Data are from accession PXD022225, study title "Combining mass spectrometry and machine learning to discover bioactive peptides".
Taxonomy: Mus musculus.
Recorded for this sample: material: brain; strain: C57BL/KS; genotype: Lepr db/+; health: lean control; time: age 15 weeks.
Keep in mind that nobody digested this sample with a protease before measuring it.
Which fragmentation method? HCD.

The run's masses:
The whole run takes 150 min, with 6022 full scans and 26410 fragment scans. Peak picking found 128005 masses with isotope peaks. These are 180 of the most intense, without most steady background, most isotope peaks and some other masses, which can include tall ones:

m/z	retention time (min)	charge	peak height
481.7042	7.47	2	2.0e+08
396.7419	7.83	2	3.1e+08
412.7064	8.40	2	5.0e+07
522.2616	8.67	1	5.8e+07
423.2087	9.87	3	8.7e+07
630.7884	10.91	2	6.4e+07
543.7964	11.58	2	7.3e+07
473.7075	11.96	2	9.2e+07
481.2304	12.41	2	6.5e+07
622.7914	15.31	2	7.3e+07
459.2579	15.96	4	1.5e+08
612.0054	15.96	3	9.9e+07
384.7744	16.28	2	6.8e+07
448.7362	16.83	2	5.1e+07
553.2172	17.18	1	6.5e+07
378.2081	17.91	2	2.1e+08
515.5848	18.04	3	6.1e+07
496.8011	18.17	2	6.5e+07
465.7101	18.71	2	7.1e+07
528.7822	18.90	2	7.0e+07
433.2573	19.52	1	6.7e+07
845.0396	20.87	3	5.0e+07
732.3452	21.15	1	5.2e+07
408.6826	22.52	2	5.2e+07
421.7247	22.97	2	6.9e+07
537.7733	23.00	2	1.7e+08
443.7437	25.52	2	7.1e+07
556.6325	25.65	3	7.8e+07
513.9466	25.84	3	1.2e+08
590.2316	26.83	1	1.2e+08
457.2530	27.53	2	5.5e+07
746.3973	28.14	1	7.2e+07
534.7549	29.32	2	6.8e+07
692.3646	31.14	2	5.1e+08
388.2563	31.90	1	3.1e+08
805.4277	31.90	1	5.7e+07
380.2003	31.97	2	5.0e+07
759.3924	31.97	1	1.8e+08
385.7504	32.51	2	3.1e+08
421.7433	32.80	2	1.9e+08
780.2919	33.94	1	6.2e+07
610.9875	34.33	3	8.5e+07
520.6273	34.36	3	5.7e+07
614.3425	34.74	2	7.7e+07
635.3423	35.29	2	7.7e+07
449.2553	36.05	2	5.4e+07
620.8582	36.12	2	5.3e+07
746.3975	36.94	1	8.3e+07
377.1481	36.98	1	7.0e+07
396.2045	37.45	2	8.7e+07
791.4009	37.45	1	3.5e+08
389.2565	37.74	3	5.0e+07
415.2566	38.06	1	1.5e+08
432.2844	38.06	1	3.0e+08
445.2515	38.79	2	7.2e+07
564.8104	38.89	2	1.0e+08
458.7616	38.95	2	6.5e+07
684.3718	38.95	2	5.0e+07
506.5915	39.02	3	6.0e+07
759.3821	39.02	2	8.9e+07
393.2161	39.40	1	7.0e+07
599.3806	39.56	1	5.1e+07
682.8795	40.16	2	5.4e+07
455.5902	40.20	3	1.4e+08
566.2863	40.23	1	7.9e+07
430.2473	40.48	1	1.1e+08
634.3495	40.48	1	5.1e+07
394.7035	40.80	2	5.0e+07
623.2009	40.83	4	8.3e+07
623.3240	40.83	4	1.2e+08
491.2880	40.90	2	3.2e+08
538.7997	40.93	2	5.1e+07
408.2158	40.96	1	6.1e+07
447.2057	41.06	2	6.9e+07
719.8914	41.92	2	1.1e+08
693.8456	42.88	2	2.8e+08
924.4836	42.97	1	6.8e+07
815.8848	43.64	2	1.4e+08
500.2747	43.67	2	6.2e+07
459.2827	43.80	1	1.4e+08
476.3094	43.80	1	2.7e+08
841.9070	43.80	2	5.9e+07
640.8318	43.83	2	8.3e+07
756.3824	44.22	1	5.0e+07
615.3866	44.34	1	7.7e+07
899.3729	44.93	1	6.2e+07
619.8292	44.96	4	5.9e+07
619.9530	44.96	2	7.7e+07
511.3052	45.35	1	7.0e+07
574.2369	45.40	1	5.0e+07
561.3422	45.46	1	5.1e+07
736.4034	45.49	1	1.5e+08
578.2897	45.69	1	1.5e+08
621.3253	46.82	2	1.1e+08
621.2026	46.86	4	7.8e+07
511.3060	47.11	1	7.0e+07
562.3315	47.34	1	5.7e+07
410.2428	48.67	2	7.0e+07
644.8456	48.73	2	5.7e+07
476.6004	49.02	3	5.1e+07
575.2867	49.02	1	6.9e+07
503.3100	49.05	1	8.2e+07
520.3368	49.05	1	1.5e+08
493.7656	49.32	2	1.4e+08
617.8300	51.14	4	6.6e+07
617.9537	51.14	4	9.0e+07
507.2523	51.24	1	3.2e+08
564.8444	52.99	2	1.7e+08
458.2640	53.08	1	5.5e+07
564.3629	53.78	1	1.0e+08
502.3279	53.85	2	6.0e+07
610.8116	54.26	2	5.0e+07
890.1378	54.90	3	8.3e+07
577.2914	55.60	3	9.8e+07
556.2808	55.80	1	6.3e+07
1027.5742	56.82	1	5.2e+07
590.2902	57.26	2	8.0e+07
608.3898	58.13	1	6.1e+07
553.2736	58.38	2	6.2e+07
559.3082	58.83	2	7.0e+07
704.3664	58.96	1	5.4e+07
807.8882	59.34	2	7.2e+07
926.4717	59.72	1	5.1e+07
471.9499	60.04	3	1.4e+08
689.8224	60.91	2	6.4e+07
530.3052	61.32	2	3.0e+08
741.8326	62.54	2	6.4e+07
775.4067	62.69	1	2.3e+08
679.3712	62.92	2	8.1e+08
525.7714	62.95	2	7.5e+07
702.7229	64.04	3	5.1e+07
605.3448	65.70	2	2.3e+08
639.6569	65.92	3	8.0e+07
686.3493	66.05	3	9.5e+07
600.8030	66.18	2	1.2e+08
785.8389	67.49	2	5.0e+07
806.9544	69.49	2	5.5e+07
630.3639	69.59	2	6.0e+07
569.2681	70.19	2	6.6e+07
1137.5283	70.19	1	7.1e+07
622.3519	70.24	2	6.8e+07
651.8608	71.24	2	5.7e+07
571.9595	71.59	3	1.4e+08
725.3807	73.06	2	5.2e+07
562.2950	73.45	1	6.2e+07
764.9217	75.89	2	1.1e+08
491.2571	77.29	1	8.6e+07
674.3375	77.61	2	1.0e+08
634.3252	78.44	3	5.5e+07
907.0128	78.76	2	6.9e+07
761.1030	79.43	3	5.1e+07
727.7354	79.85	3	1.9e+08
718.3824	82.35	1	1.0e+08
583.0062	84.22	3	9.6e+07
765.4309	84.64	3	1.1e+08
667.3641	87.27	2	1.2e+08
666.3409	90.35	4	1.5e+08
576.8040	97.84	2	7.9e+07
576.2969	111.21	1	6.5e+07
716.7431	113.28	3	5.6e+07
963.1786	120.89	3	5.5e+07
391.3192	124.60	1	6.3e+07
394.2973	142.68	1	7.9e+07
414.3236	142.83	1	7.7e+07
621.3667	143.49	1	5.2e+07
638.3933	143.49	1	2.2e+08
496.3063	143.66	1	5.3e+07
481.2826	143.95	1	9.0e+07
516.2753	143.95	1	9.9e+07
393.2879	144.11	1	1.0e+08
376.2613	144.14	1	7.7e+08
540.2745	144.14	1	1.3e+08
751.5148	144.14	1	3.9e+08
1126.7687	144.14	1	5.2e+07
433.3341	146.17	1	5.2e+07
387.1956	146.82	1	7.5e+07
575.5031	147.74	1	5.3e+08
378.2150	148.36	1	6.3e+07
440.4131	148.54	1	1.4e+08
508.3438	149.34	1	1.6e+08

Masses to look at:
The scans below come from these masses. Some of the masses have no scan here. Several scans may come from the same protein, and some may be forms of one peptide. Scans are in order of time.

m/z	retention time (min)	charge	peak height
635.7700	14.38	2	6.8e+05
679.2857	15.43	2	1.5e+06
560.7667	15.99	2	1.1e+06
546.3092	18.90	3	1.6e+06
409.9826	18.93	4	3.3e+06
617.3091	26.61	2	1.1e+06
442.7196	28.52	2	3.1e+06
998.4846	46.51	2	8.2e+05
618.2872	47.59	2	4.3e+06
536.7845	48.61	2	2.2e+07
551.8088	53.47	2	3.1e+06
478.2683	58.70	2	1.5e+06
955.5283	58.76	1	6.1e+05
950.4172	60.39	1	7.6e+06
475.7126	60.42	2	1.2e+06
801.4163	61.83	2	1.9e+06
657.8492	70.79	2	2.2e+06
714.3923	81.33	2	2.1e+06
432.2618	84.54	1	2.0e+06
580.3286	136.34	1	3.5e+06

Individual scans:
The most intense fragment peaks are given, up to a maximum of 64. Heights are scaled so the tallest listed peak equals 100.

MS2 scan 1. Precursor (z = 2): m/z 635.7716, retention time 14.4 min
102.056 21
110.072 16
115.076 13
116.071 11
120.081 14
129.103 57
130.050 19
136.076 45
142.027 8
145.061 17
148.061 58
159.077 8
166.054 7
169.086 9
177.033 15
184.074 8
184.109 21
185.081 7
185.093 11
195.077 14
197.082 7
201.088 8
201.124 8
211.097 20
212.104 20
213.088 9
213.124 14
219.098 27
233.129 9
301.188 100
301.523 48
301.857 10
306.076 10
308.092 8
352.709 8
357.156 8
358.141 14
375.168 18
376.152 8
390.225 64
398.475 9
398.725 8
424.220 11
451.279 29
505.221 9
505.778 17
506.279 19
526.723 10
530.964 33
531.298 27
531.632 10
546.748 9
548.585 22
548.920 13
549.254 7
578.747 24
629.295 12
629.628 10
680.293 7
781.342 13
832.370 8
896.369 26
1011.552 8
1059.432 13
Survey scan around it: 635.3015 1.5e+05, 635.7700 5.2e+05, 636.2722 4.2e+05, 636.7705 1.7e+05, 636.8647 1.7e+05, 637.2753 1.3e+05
Top candidate: NPYDTDKM[+15.9949]AAE
Est. probability: 99%
Source protein: Vesicle-fusing ATPase (Nsf, P46460)
Marked peaks:
148.061,y1
219.098,y2
680.293,y6
781.342,y7
896.369,y8
1059.432,y9
578.747,y10(2+)
212.104,b2
375.168,b3
526.723,b9(2+)
130.050,y1-18
201.088,y2-18
832.370,y8-64
546.748,y10-64(2+)
195.077,b2-17
357.156,b3-18
358.141,b3-17
184.109,a2
376.152,int PYD
102.056,E immonium
136.076,Y immonium

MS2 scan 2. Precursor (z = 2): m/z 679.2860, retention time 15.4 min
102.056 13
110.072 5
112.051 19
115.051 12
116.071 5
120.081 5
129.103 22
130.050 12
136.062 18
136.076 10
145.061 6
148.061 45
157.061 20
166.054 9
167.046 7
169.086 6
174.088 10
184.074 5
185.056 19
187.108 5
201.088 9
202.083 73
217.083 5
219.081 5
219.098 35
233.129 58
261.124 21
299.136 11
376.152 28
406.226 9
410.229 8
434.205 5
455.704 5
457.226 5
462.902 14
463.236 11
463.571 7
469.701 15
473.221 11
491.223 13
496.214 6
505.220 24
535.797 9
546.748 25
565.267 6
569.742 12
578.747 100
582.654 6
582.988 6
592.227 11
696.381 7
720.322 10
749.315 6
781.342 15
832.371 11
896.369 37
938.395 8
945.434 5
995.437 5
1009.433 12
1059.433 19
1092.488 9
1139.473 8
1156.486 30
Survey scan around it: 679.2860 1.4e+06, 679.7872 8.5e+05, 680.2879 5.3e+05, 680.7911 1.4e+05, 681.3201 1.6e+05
Compared with scan 1, this peptide measures about 87.03 Da heavier. Shared peaks include scan 1's y1, y2, y7, y8, y9 and y10(2+). Moved by the same mass: scan 1's b2 to 299.136 (b3 here).
Top candidate: SNPYDTDKM[+15.9949]AAE
Est. probability: 99%
Source protein: Vesicle-fusing ATPase (Nsf, P46460)
Marked peaks:
148.061,y1
219.098,y2
565.267,y5
781.342,y7
896.369,y8
1059.433,y9
1156.486,y10
578.747,y10(2+)
202.083,b2
299.136,b3
1139.473,b10
130.050,y1-18
201.088,y2-18
832.371,y8-64
995.437,y9-64
1092.488,y10-64
546.748,y10-64(2+)
569.742,y10-18(2+)
184.074,b2-18
185.056,b2-17
174.088,a2
217.083,int DT
219.081,int M[+15.9949]A
233.129,int PY-28
261.124,int PY
376.152,int PYD
592.227,int PYDTD
720.322,int PYDTDK
102.056,E immonium
136.076,Y immonium

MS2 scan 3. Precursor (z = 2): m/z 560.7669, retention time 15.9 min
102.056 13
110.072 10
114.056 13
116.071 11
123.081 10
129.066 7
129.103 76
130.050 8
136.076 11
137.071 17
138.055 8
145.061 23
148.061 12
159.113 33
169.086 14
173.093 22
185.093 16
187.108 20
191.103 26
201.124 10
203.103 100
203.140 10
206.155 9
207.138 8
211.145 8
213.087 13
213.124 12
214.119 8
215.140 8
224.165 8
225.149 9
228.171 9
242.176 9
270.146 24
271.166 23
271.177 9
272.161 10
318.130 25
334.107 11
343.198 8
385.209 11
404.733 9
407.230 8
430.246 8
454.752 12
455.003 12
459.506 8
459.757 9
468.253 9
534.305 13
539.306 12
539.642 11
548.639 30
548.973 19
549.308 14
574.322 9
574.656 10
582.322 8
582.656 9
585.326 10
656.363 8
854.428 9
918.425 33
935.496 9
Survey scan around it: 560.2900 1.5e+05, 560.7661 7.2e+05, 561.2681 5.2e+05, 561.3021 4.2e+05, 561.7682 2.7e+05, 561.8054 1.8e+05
Top candidate: VKDIEAM[+15.9949]DPS
Est. probability: 99%
Source protein: Vesicle-fusing ATPase (Nsf, P46460)
Marked peaks:
203.103,y2
318.130,y3
228.171,b2
343.198,b3
585.326,b5
656.363,b6
918.425,b8
185.093,y2-18
211.145,b2-17
854.428,b8-64
334.107,int AM[+15.9949]D
102.056,E immonium

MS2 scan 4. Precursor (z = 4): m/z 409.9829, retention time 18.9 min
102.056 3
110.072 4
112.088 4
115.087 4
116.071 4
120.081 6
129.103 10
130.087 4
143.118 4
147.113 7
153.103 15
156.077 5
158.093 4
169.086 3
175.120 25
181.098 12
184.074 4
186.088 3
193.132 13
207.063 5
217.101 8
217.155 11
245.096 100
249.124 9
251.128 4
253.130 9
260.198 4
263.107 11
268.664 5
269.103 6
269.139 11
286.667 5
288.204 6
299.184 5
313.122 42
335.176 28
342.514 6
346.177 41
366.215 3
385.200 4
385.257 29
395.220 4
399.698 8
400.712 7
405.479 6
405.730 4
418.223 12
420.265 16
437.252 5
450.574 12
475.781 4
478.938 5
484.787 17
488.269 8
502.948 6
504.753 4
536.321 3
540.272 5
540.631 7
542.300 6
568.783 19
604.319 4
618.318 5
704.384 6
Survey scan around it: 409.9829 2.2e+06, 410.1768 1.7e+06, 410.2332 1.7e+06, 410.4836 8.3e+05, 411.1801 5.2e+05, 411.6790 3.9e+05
Top candidate: [+42.0106]-ARRQDEARAGVPLR
Est. probability: 99%
Source protein: Ganglioside-induced differentiation-associated protein 1 (Gdap1, O88741)
Marked peaks:
175.120,y1
288.204,y2
385.257,y3
193.132,y3(2+)
420.265,y8(2+)
484.787,y9(2+)
542.300,y10(2+)
335.176,b5(2+)
399.698,b6(2+)
342.514,b8(3+)
385.200,b10(3+)
418.223,b11(3+)
450.574,b12(3+)
488.269,b13(3+)
158.093,y1-17
475.781,y9-18(2+)
253.130,b2-17
504.753,b8-17(2+)
540.272,b9-17(2+)
568.783,b10-17(2+)
618.318,b11-17(2+)
405.479,precursor-18(4+)
299.184,int ARA
102.056,E immonium
112.088,R-17 immonium
405.730,precursor-18(4+) iso1

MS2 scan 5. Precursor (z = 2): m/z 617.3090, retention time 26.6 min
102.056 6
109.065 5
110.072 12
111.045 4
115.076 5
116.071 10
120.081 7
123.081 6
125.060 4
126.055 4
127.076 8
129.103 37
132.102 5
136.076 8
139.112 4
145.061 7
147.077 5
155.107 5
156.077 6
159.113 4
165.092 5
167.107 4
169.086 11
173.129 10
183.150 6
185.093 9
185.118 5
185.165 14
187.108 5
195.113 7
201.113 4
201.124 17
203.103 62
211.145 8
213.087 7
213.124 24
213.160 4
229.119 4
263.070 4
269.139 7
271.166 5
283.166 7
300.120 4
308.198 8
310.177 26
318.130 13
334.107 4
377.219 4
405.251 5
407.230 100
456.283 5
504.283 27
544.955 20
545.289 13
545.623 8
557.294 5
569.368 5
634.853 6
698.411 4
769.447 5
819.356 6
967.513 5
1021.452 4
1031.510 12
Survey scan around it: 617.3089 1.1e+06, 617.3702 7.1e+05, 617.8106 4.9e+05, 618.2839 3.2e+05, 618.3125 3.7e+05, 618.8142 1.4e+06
Against scan 3, this peptide measures about 113.08 Da heavier. Shared peaks include that scan's y2 and y3. Shifted by that mass: that scan's b3 to 456.283 (b4 here), b5 to 698.411 (b6 here), b6 to 769.447 (b7 here), b8 to 1031.510 (b9 here).
Top candidate: LVKDIEAM[+15.9949]DPS
Est. probability: 99%
Source protein: Vesicle-fusing ATPase (Nsf, P46460)
Marked peaks:
203.103,y2
318.130,y3
1021.452,y9
213.160,b2
456.283,b4
569.368,b5
698.411,b6
769.447,b7
1031.510,b9
185.093,y2-18
300.120,y3-18
967.513,b9-64
185.165,a2
334.107,int AM[+15.9949]D
102.056,E immonium

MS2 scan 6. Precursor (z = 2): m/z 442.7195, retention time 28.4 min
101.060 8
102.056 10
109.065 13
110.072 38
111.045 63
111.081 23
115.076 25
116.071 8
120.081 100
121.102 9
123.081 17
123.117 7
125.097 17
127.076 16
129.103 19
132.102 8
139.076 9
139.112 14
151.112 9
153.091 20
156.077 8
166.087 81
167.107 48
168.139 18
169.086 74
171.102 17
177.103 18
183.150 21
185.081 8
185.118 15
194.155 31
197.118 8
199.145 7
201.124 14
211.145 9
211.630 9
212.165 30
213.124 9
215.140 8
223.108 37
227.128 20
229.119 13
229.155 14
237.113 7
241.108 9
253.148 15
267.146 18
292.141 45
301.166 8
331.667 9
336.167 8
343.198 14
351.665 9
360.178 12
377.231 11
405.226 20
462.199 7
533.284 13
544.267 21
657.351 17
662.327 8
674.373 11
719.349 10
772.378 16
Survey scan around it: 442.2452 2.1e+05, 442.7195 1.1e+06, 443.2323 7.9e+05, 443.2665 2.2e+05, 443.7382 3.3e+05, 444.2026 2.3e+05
Top candidate: PGHLQEGF
Est. probability: 98%
Source protein: SERPINE1 mRNA-binding protein 1 (Serbp1, Q9CY58)
Marked peaks:
166.087,y1
223.108,y2
292.141,b3
405.226,b4
533.284,b5
267.146,b5(2+)
662.327,b6
331.667,b6(2+)
719.349,b7
360.178,b7(2+)
462.199,y4-18
351.665,b7-17(2+)
377.231,a4
102.056,E immonium
110.072,H immonium
120.081,F immonium

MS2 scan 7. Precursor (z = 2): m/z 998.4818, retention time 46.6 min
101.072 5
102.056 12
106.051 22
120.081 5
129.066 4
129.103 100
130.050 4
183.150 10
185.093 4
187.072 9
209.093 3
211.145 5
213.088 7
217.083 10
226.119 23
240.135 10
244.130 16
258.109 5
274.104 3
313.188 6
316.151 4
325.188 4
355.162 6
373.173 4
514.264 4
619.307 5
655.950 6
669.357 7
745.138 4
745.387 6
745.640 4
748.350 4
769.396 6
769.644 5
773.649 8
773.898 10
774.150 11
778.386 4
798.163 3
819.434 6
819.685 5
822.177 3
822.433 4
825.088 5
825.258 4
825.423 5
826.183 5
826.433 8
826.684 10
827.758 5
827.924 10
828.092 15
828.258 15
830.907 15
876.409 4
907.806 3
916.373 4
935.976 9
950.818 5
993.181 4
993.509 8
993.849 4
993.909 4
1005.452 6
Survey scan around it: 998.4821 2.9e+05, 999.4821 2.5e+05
Top candidate: unidentified

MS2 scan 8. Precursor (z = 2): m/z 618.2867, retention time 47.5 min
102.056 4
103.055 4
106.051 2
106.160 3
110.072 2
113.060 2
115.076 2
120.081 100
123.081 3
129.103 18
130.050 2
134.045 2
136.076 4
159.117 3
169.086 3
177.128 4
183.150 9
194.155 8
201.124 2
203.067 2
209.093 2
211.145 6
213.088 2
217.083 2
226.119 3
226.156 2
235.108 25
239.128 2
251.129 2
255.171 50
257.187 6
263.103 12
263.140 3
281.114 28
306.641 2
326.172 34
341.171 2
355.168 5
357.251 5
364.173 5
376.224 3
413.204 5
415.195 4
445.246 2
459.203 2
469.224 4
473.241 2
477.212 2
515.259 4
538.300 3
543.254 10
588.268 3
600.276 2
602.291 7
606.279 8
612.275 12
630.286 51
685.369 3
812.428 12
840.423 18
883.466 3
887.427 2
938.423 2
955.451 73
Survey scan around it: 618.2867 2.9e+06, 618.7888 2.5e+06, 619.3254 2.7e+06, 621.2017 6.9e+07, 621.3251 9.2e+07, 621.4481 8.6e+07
Top candidate: REEGASPLDFD
Est. probability: 99%
Source protein: Vesicle-fusing ATPase (Nsf, P46460)
Marked peaks:
134.045,y1
281.114,y2
606.279,y5
415.195,b3
543.254,b5
630.286,b6
364.173,b7(2+)
840.423,b8
955.451,b9
263.103,y2-18
588.268,y5-18
612.275,b6-18
306.641,b6-18(2+)
355.168,b7-18(2+)
938.423,b9-17
469.224,b9-18(2+)
515.259,a5
602.291,a6
812.428,a8
183.150,int PL-28
211.145,int PL
326.172,int PLD
413.204,int SPLD
473.241,int PLDF
102.056,E immonium
120.081,F immonium

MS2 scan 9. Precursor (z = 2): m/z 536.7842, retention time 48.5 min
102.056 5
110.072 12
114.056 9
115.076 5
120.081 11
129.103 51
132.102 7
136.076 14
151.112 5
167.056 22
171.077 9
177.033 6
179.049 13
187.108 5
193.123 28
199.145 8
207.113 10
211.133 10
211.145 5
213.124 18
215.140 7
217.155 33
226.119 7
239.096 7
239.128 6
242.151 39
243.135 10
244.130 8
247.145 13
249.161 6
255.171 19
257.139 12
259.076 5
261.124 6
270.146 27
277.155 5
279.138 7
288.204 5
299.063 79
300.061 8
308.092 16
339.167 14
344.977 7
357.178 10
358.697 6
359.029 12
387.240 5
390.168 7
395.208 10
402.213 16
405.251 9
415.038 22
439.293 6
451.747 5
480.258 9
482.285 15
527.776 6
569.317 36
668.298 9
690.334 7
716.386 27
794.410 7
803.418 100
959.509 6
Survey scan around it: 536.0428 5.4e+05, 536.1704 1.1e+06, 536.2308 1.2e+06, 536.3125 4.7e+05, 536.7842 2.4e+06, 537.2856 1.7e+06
Top candidate: [+42.0106]-AGVSFSGHRL
Est. probability: 99%
Source protein: Drebrin (Dbn1, Q9QXS6)
Marked peaks:
132.102,y1
288.204,y2
482.285,y4
569.317,y5
716.386,y6
358.697,y6(2+)
803.418,y7
402.213,y7(2+)
451.747,y8(2+)
959.509,y9
480.258,y9(2+)
114.056,b1
171.077,b2
270.146,b3
357.178,b4
339.167,b4-18
242.151,a3
527.776,precursor-18(2+)
226.119,int GVS-18
244.130,int GVS
110.072,H immonium
120.081,F immonium

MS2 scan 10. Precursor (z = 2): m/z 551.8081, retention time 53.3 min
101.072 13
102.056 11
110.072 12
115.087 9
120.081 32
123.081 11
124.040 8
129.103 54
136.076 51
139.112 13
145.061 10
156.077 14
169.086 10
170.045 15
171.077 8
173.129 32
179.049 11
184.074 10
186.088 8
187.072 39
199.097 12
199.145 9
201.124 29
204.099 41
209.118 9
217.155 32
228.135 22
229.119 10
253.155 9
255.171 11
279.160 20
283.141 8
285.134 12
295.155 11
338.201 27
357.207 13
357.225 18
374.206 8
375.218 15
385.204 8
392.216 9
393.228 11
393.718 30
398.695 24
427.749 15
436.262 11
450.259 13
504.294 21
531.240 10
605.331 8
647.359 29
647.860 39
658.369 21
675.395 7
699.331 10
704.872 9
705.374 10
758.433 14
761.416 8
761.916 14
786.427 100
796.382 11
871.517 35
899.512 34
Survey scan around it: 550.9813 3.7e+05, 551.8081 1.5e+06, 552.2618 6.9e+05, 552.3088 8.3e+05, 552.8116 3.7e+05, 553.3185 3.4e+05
Top candidate: SLRFPGQLNA
Est. probability: 99%
Source protein: Tubulin beta-6 chain (Tubb6, Q922F4) (or a close relative)
Marked peaks:
204.099,y2
201.124,b2
357.225,b3
504.294,b4
658.369,b6
786.427,b7
393.718,b7(2+)
899.512,b8
450.259,b8(2+)
186.088,y2-18
187.072,y2-17
385.204,b7-17(2+)
173.129,a2
758.433,a7
871.517,a8
283.141,int PGQ
101.072,Q immonium
120.081,F immonium

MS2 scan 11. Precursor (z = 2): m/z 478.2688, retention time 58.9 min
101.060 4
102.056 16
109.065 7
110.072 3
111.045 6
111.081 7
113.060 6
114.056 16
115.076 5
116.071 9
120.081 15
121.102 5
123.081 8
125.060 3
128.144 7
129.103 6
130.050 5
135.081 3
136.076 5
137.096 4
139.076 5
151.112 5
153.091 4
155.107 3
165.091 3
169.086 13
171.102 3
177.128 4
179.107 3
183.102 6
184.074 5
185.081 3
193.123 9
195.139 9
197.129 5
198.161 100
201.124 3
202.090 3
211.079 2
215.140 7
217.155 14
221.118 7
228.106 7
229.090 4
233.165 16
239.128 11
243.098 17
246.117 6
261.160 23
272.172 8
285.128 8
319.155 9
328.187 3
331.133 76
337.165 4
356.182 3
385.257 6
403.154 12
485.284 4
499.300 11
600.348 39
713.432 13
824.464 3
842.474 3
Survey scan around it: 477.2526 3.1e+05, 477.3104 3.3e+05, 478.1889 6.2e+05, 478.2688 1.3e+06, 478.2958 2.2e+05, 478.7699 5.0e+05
Top candidate: [+42.0106]-AEITNIRP
Est. probability: 99%
Source protein: Synaptotagmin-11 (Syt11, Q9R0N3)
Marked peaks:
116.071,y1
272.172,y2
385.257,y3
499.300,y4
600.348,y5
713.432,y6
842.474,y7
114.056,b1
243.098,b2
356.182,b3
824.464,y7-18
328.187,a3
485.284,int TNIR
102.056,E immonium

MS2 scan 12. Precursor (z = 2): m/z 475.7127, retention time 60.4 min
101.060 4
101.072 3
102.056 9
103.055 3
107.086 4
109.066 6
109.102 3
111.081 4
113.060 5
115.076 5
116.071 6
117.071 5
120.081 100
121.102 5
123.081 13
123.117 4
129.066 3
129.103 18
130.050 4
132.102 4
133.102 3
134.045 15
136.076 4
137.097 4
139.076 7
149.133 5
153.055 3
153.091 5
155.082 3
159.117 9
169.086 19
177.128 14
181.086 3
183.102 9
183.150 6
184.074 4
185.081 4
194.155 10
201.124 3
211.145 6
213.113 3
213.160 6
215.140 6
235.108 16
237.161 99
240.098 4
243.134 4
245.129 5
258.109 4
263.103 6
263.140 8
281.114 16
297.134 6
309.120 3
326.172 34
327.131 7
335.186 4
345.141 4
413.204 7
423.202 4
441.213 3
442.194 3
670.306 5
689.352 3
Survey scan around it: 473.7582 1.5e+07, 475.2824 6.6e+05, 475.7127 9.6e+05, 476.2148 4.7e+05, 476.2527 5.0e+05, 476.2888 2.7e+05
Relative to scan 8, this peptide measures about 285.15 Da lighter. The peaks in common include scan 8's y1 and y2. Shifted by that mass: scan 8's b5 to 258.109 (b3 here), b6 to 345.141 (b4 here), b9 to 670.306 (b7 here).
Top candidate: EGASPLDFD
Est. probability: 99%
Source protein: Vesicle-fusing ATPase (Nsf, P46460)
Marked peaks:
134.045,y1
281.114,y2
258.109,b3
345.141,b4
442.194,b5
670.306,b7
263.103,y2-18
240.098,b3-18
327.131,b4-18
102.056,a1
326.172,int PLD
413.204,int SPLD
120.081,F immonium

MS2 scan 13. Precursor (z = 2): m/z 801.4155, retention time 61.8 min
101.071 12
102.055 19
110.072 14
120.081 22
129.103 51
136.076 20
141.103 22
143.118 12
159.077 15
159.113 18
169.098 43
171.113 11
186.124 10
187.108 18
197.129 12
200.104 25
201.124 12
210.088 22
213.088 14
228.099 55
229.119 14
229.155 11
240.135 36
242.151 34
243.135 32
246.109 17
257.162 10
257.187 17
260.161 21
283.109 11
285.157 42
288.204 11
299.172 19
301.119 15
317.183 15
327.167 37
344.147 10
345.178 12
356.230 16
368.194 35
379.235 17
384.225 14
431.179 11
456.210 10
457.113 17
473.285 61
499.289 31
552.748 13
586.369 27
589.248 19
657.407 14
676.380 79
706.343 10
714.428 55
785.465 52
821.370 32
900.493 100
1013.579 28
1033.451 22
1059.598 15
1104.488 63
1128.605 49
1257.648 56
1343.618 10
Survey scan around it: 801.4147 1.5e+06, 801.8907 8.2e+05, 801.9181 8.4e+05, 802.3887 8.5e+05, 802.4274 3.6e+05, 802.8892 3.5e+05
Top candidate: ASSVEDIDAGAIGQRL
Est. probability: 99%
Source protein: Drebrin (Dbn1, Q9QXS6)
Marked peaks:
288.204,y2
473.285,y4
586.369,y5
657.407,y6
714.428,y7
785.465,y8
900.493,y9
1013.579,y10
1128.605,y11
1257.648,y12
159.077,b2
246.109,b3
345.178,b4
589.248,b6
228.099,b3-18
327.167,b4-18
456.210,b5-18
317.183,a4
200.104,int AGA
242.151,int GAI
299.172,int IGQ
344.147,int VED
431.179,int SVED
101.071,Q immonium
102.055,E immonium
Another precursor seems to contribute: PPLAPDDDPDAPAAQL, 2+, precursor 801.89. Ions: y2 260.161, b4 379.235, y5 499.289, b7 706.343, b8 821.370, b10 1033.451, b11 1104.488, b14 1343.618

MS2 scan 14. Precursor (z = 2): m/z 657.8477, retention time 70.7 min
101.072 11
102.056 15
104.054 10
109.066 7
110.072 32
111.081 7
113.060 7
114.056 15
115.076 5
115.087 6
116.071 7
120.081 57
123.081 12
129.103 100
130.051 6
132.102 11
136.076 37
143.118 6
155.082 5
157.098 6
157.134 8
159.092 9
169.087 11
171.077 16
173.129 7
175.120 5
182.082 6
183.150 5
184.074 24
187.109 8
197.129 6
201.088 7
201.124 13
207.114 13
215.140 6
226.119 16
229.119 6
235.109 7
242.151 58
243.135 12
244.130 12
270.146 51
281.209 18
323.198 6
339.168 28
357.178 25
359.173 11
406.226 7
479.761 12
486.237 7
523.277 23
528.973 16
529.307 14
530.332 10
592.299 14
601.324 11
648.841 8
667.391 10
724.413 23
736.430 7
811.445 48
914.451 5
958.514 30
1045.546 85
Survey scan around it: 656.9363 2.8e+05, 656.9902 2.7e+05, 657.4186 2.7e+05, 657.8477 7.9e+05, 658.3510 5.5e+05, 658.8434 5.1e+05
Relative to scan 9, the neutral mass is about 242.13 Da heavier. Recurring here: that scan's b1, b2, b3, b4 and y1. Shifted by that mass, divided by the ion's charge: that scan's y2 to 530.332 (y4 here), y4 to 724.413 (y6 here), y5 to 811.445 (y7 here), y6 to 958.514 (y8 here), y6(2+) to 479.761 (y8(2+) here).
Top candidate: [+42.0106]-AGVSFSGHRLEL
Est. probability: 99%
Source protein: Drebrin (Dbn1, Q9QXS6)
Marked peaks:
132.102,y1
530.332,y4
667.391,y5
724.413,y6
811.445,y7
406.226,y7(2+)
958.514,y8
479.761,y8(2+)
1045.546,y9
523.277,y9(2+)
601.324,y11(2+)
114.056,b1
171.077,b2
270.146,b3
357.178,b4
592.299,b11(2+)
243.135,y2-18
339.168,b4-18
486.237,b5-18
242.151,a3
648.841,precursor-18(2+)
129.103,int GV-28
157.098,int GV
187.109,int VS
207.114,int SF-28
226.119,int GVS-18
235.109,int SF
244.130,int GVS
102.056,E immonium
110.072,H immonium
120.081,F immonium

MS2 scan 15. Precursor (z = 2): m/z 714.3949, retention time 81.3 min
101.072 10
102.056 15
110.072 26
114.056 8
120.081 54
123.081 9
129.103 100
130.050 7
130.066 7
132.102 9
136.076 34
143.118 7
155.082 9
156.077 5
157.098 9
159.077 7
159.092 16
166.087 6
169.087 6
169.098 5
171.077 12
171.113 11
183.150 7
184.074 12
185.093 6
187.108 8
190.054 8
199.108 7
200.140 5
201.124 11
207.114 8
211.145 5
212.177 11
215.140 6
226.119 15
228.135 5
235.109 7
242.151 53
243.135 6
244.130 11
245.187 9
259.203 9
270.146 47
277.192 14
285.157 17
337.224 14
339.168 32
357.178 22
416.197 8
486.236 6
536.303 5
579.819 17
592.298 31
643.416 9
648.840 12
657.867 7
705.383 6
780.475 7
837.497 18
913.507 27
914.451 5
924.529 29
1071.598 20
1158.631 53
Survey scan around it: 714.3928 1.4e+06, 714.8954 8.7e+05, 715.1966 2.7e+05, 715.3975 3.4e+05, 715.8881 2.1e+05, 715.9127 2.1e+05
Relative to scan 14, this peptide measures about 113.09 Da heavier. Recurring here: scan 14's b1, b2, b3, b4, b11(2+) and y1. Shifted by that mass: that scan's y4 to 643.416 (y5 here), y5 to 780.475 (y6 here), y6 to 837.497 (y7 here), y7 to 924.529 (y8 here), y8 to 1071.598 (y9 here).
Top candidate: [+42.0106]-AGVSFSGHRLELL
Est. probability: 90%
Source protein: Drebrin (Dbn1, Q9QXS6)
Marked peaks:
132.102,y1
245.187,y2
643.416,y5
780.475,y6
837.497,y7
924.529,y8
1071.598,y9
536.303,y9(2+)
1158.631,y10
579.819,y10(2+)
657.867,y12(2+)
114.056,b1
171.077,b2
270.146,b3
357.178,b4
592.298,b11(2+)
648.840,b12(2+)
339.168,b4-18
486.236,b5-18
242.151,a3
705.383,precursor-18(2+)
129.103,int GV-28
157.098,int GV
169.098,int VS-18
187.108,int VS
207.114,int SF-28
215.140,int LE-28
226.119,int GVS-18
235.109,int SF
243.135,int LE
244.130,int GVS
102.056,E immonium
110.072,H immonium
120.081,F immonium

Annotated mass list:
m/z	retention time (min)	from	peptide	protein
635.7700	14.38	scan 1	NPYDTDKM[+15.9949]AAE	Nsf
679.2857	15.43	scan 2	SNPYDTDKM[+15.9949]AAE	Nsf
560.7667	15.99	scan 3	VKDIEAM[+15.9949]DPS	Nsf
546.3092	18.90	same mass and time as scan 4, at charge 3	[+42.0106]-ARRQDEARAGVPLR	Gdap1
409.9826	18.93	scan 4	[+42.0106]-ARRQDEARAGVPLR	Gdap1
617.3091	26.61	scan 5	LVKDIEAM[+15.9949]DPS	Nsf
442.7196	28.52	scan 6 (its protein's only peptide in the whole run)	PGHLQEGF	Serbp1 (rests on one peptide)
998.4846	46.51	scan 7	not assigned	-
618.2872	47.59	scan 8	REEGASPLDFD	Nsf
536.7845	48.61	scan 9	[+42.0106]-AGVSFSGHRL	Dbn1
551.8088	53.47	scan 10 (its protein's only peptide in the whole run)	SLRFPGQLNA	Tubb6 (or a close relative) (rests on one peptide)
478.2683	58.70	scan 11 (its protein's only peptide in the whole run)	[+42.0106]-AEITNIRP	Syt11 (rests on one peptide)
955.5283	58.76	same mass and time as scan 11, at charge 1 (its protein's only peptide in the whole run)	[+42.0106]-AEITNIRP	Syt11 (rests on one peptide)
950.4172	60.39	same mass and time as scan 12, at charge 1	EGASPLDFD	Nsf
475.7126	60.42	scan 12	EGASPLDFD	Nsf
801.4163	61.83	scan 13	ASSVEDIDAGAIGQRL	Dbn1
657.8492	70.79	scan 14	[+42.0106]-AGVSFSGHRLEL	Dbn1
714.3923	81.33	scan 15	[+42.0106]-AGVSFSGHRLELL	Dbn1
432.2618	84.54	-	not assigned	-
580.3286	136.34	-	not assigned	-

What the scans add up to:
- Scans 1, 2, 3, 5, 8 and 12: 6 peptides of Vesicle-fusing ATPase (Nsf, P46460). These scans cover residues 109-120, 148-158 and 734-744 of its 744 residues.
- Scans 9, 13, 14 and 15: 4 peptides of Drebrin (Dbn1, Q9QXS6). These scans cover residues 2-14 and 118-133 of its 706 residues.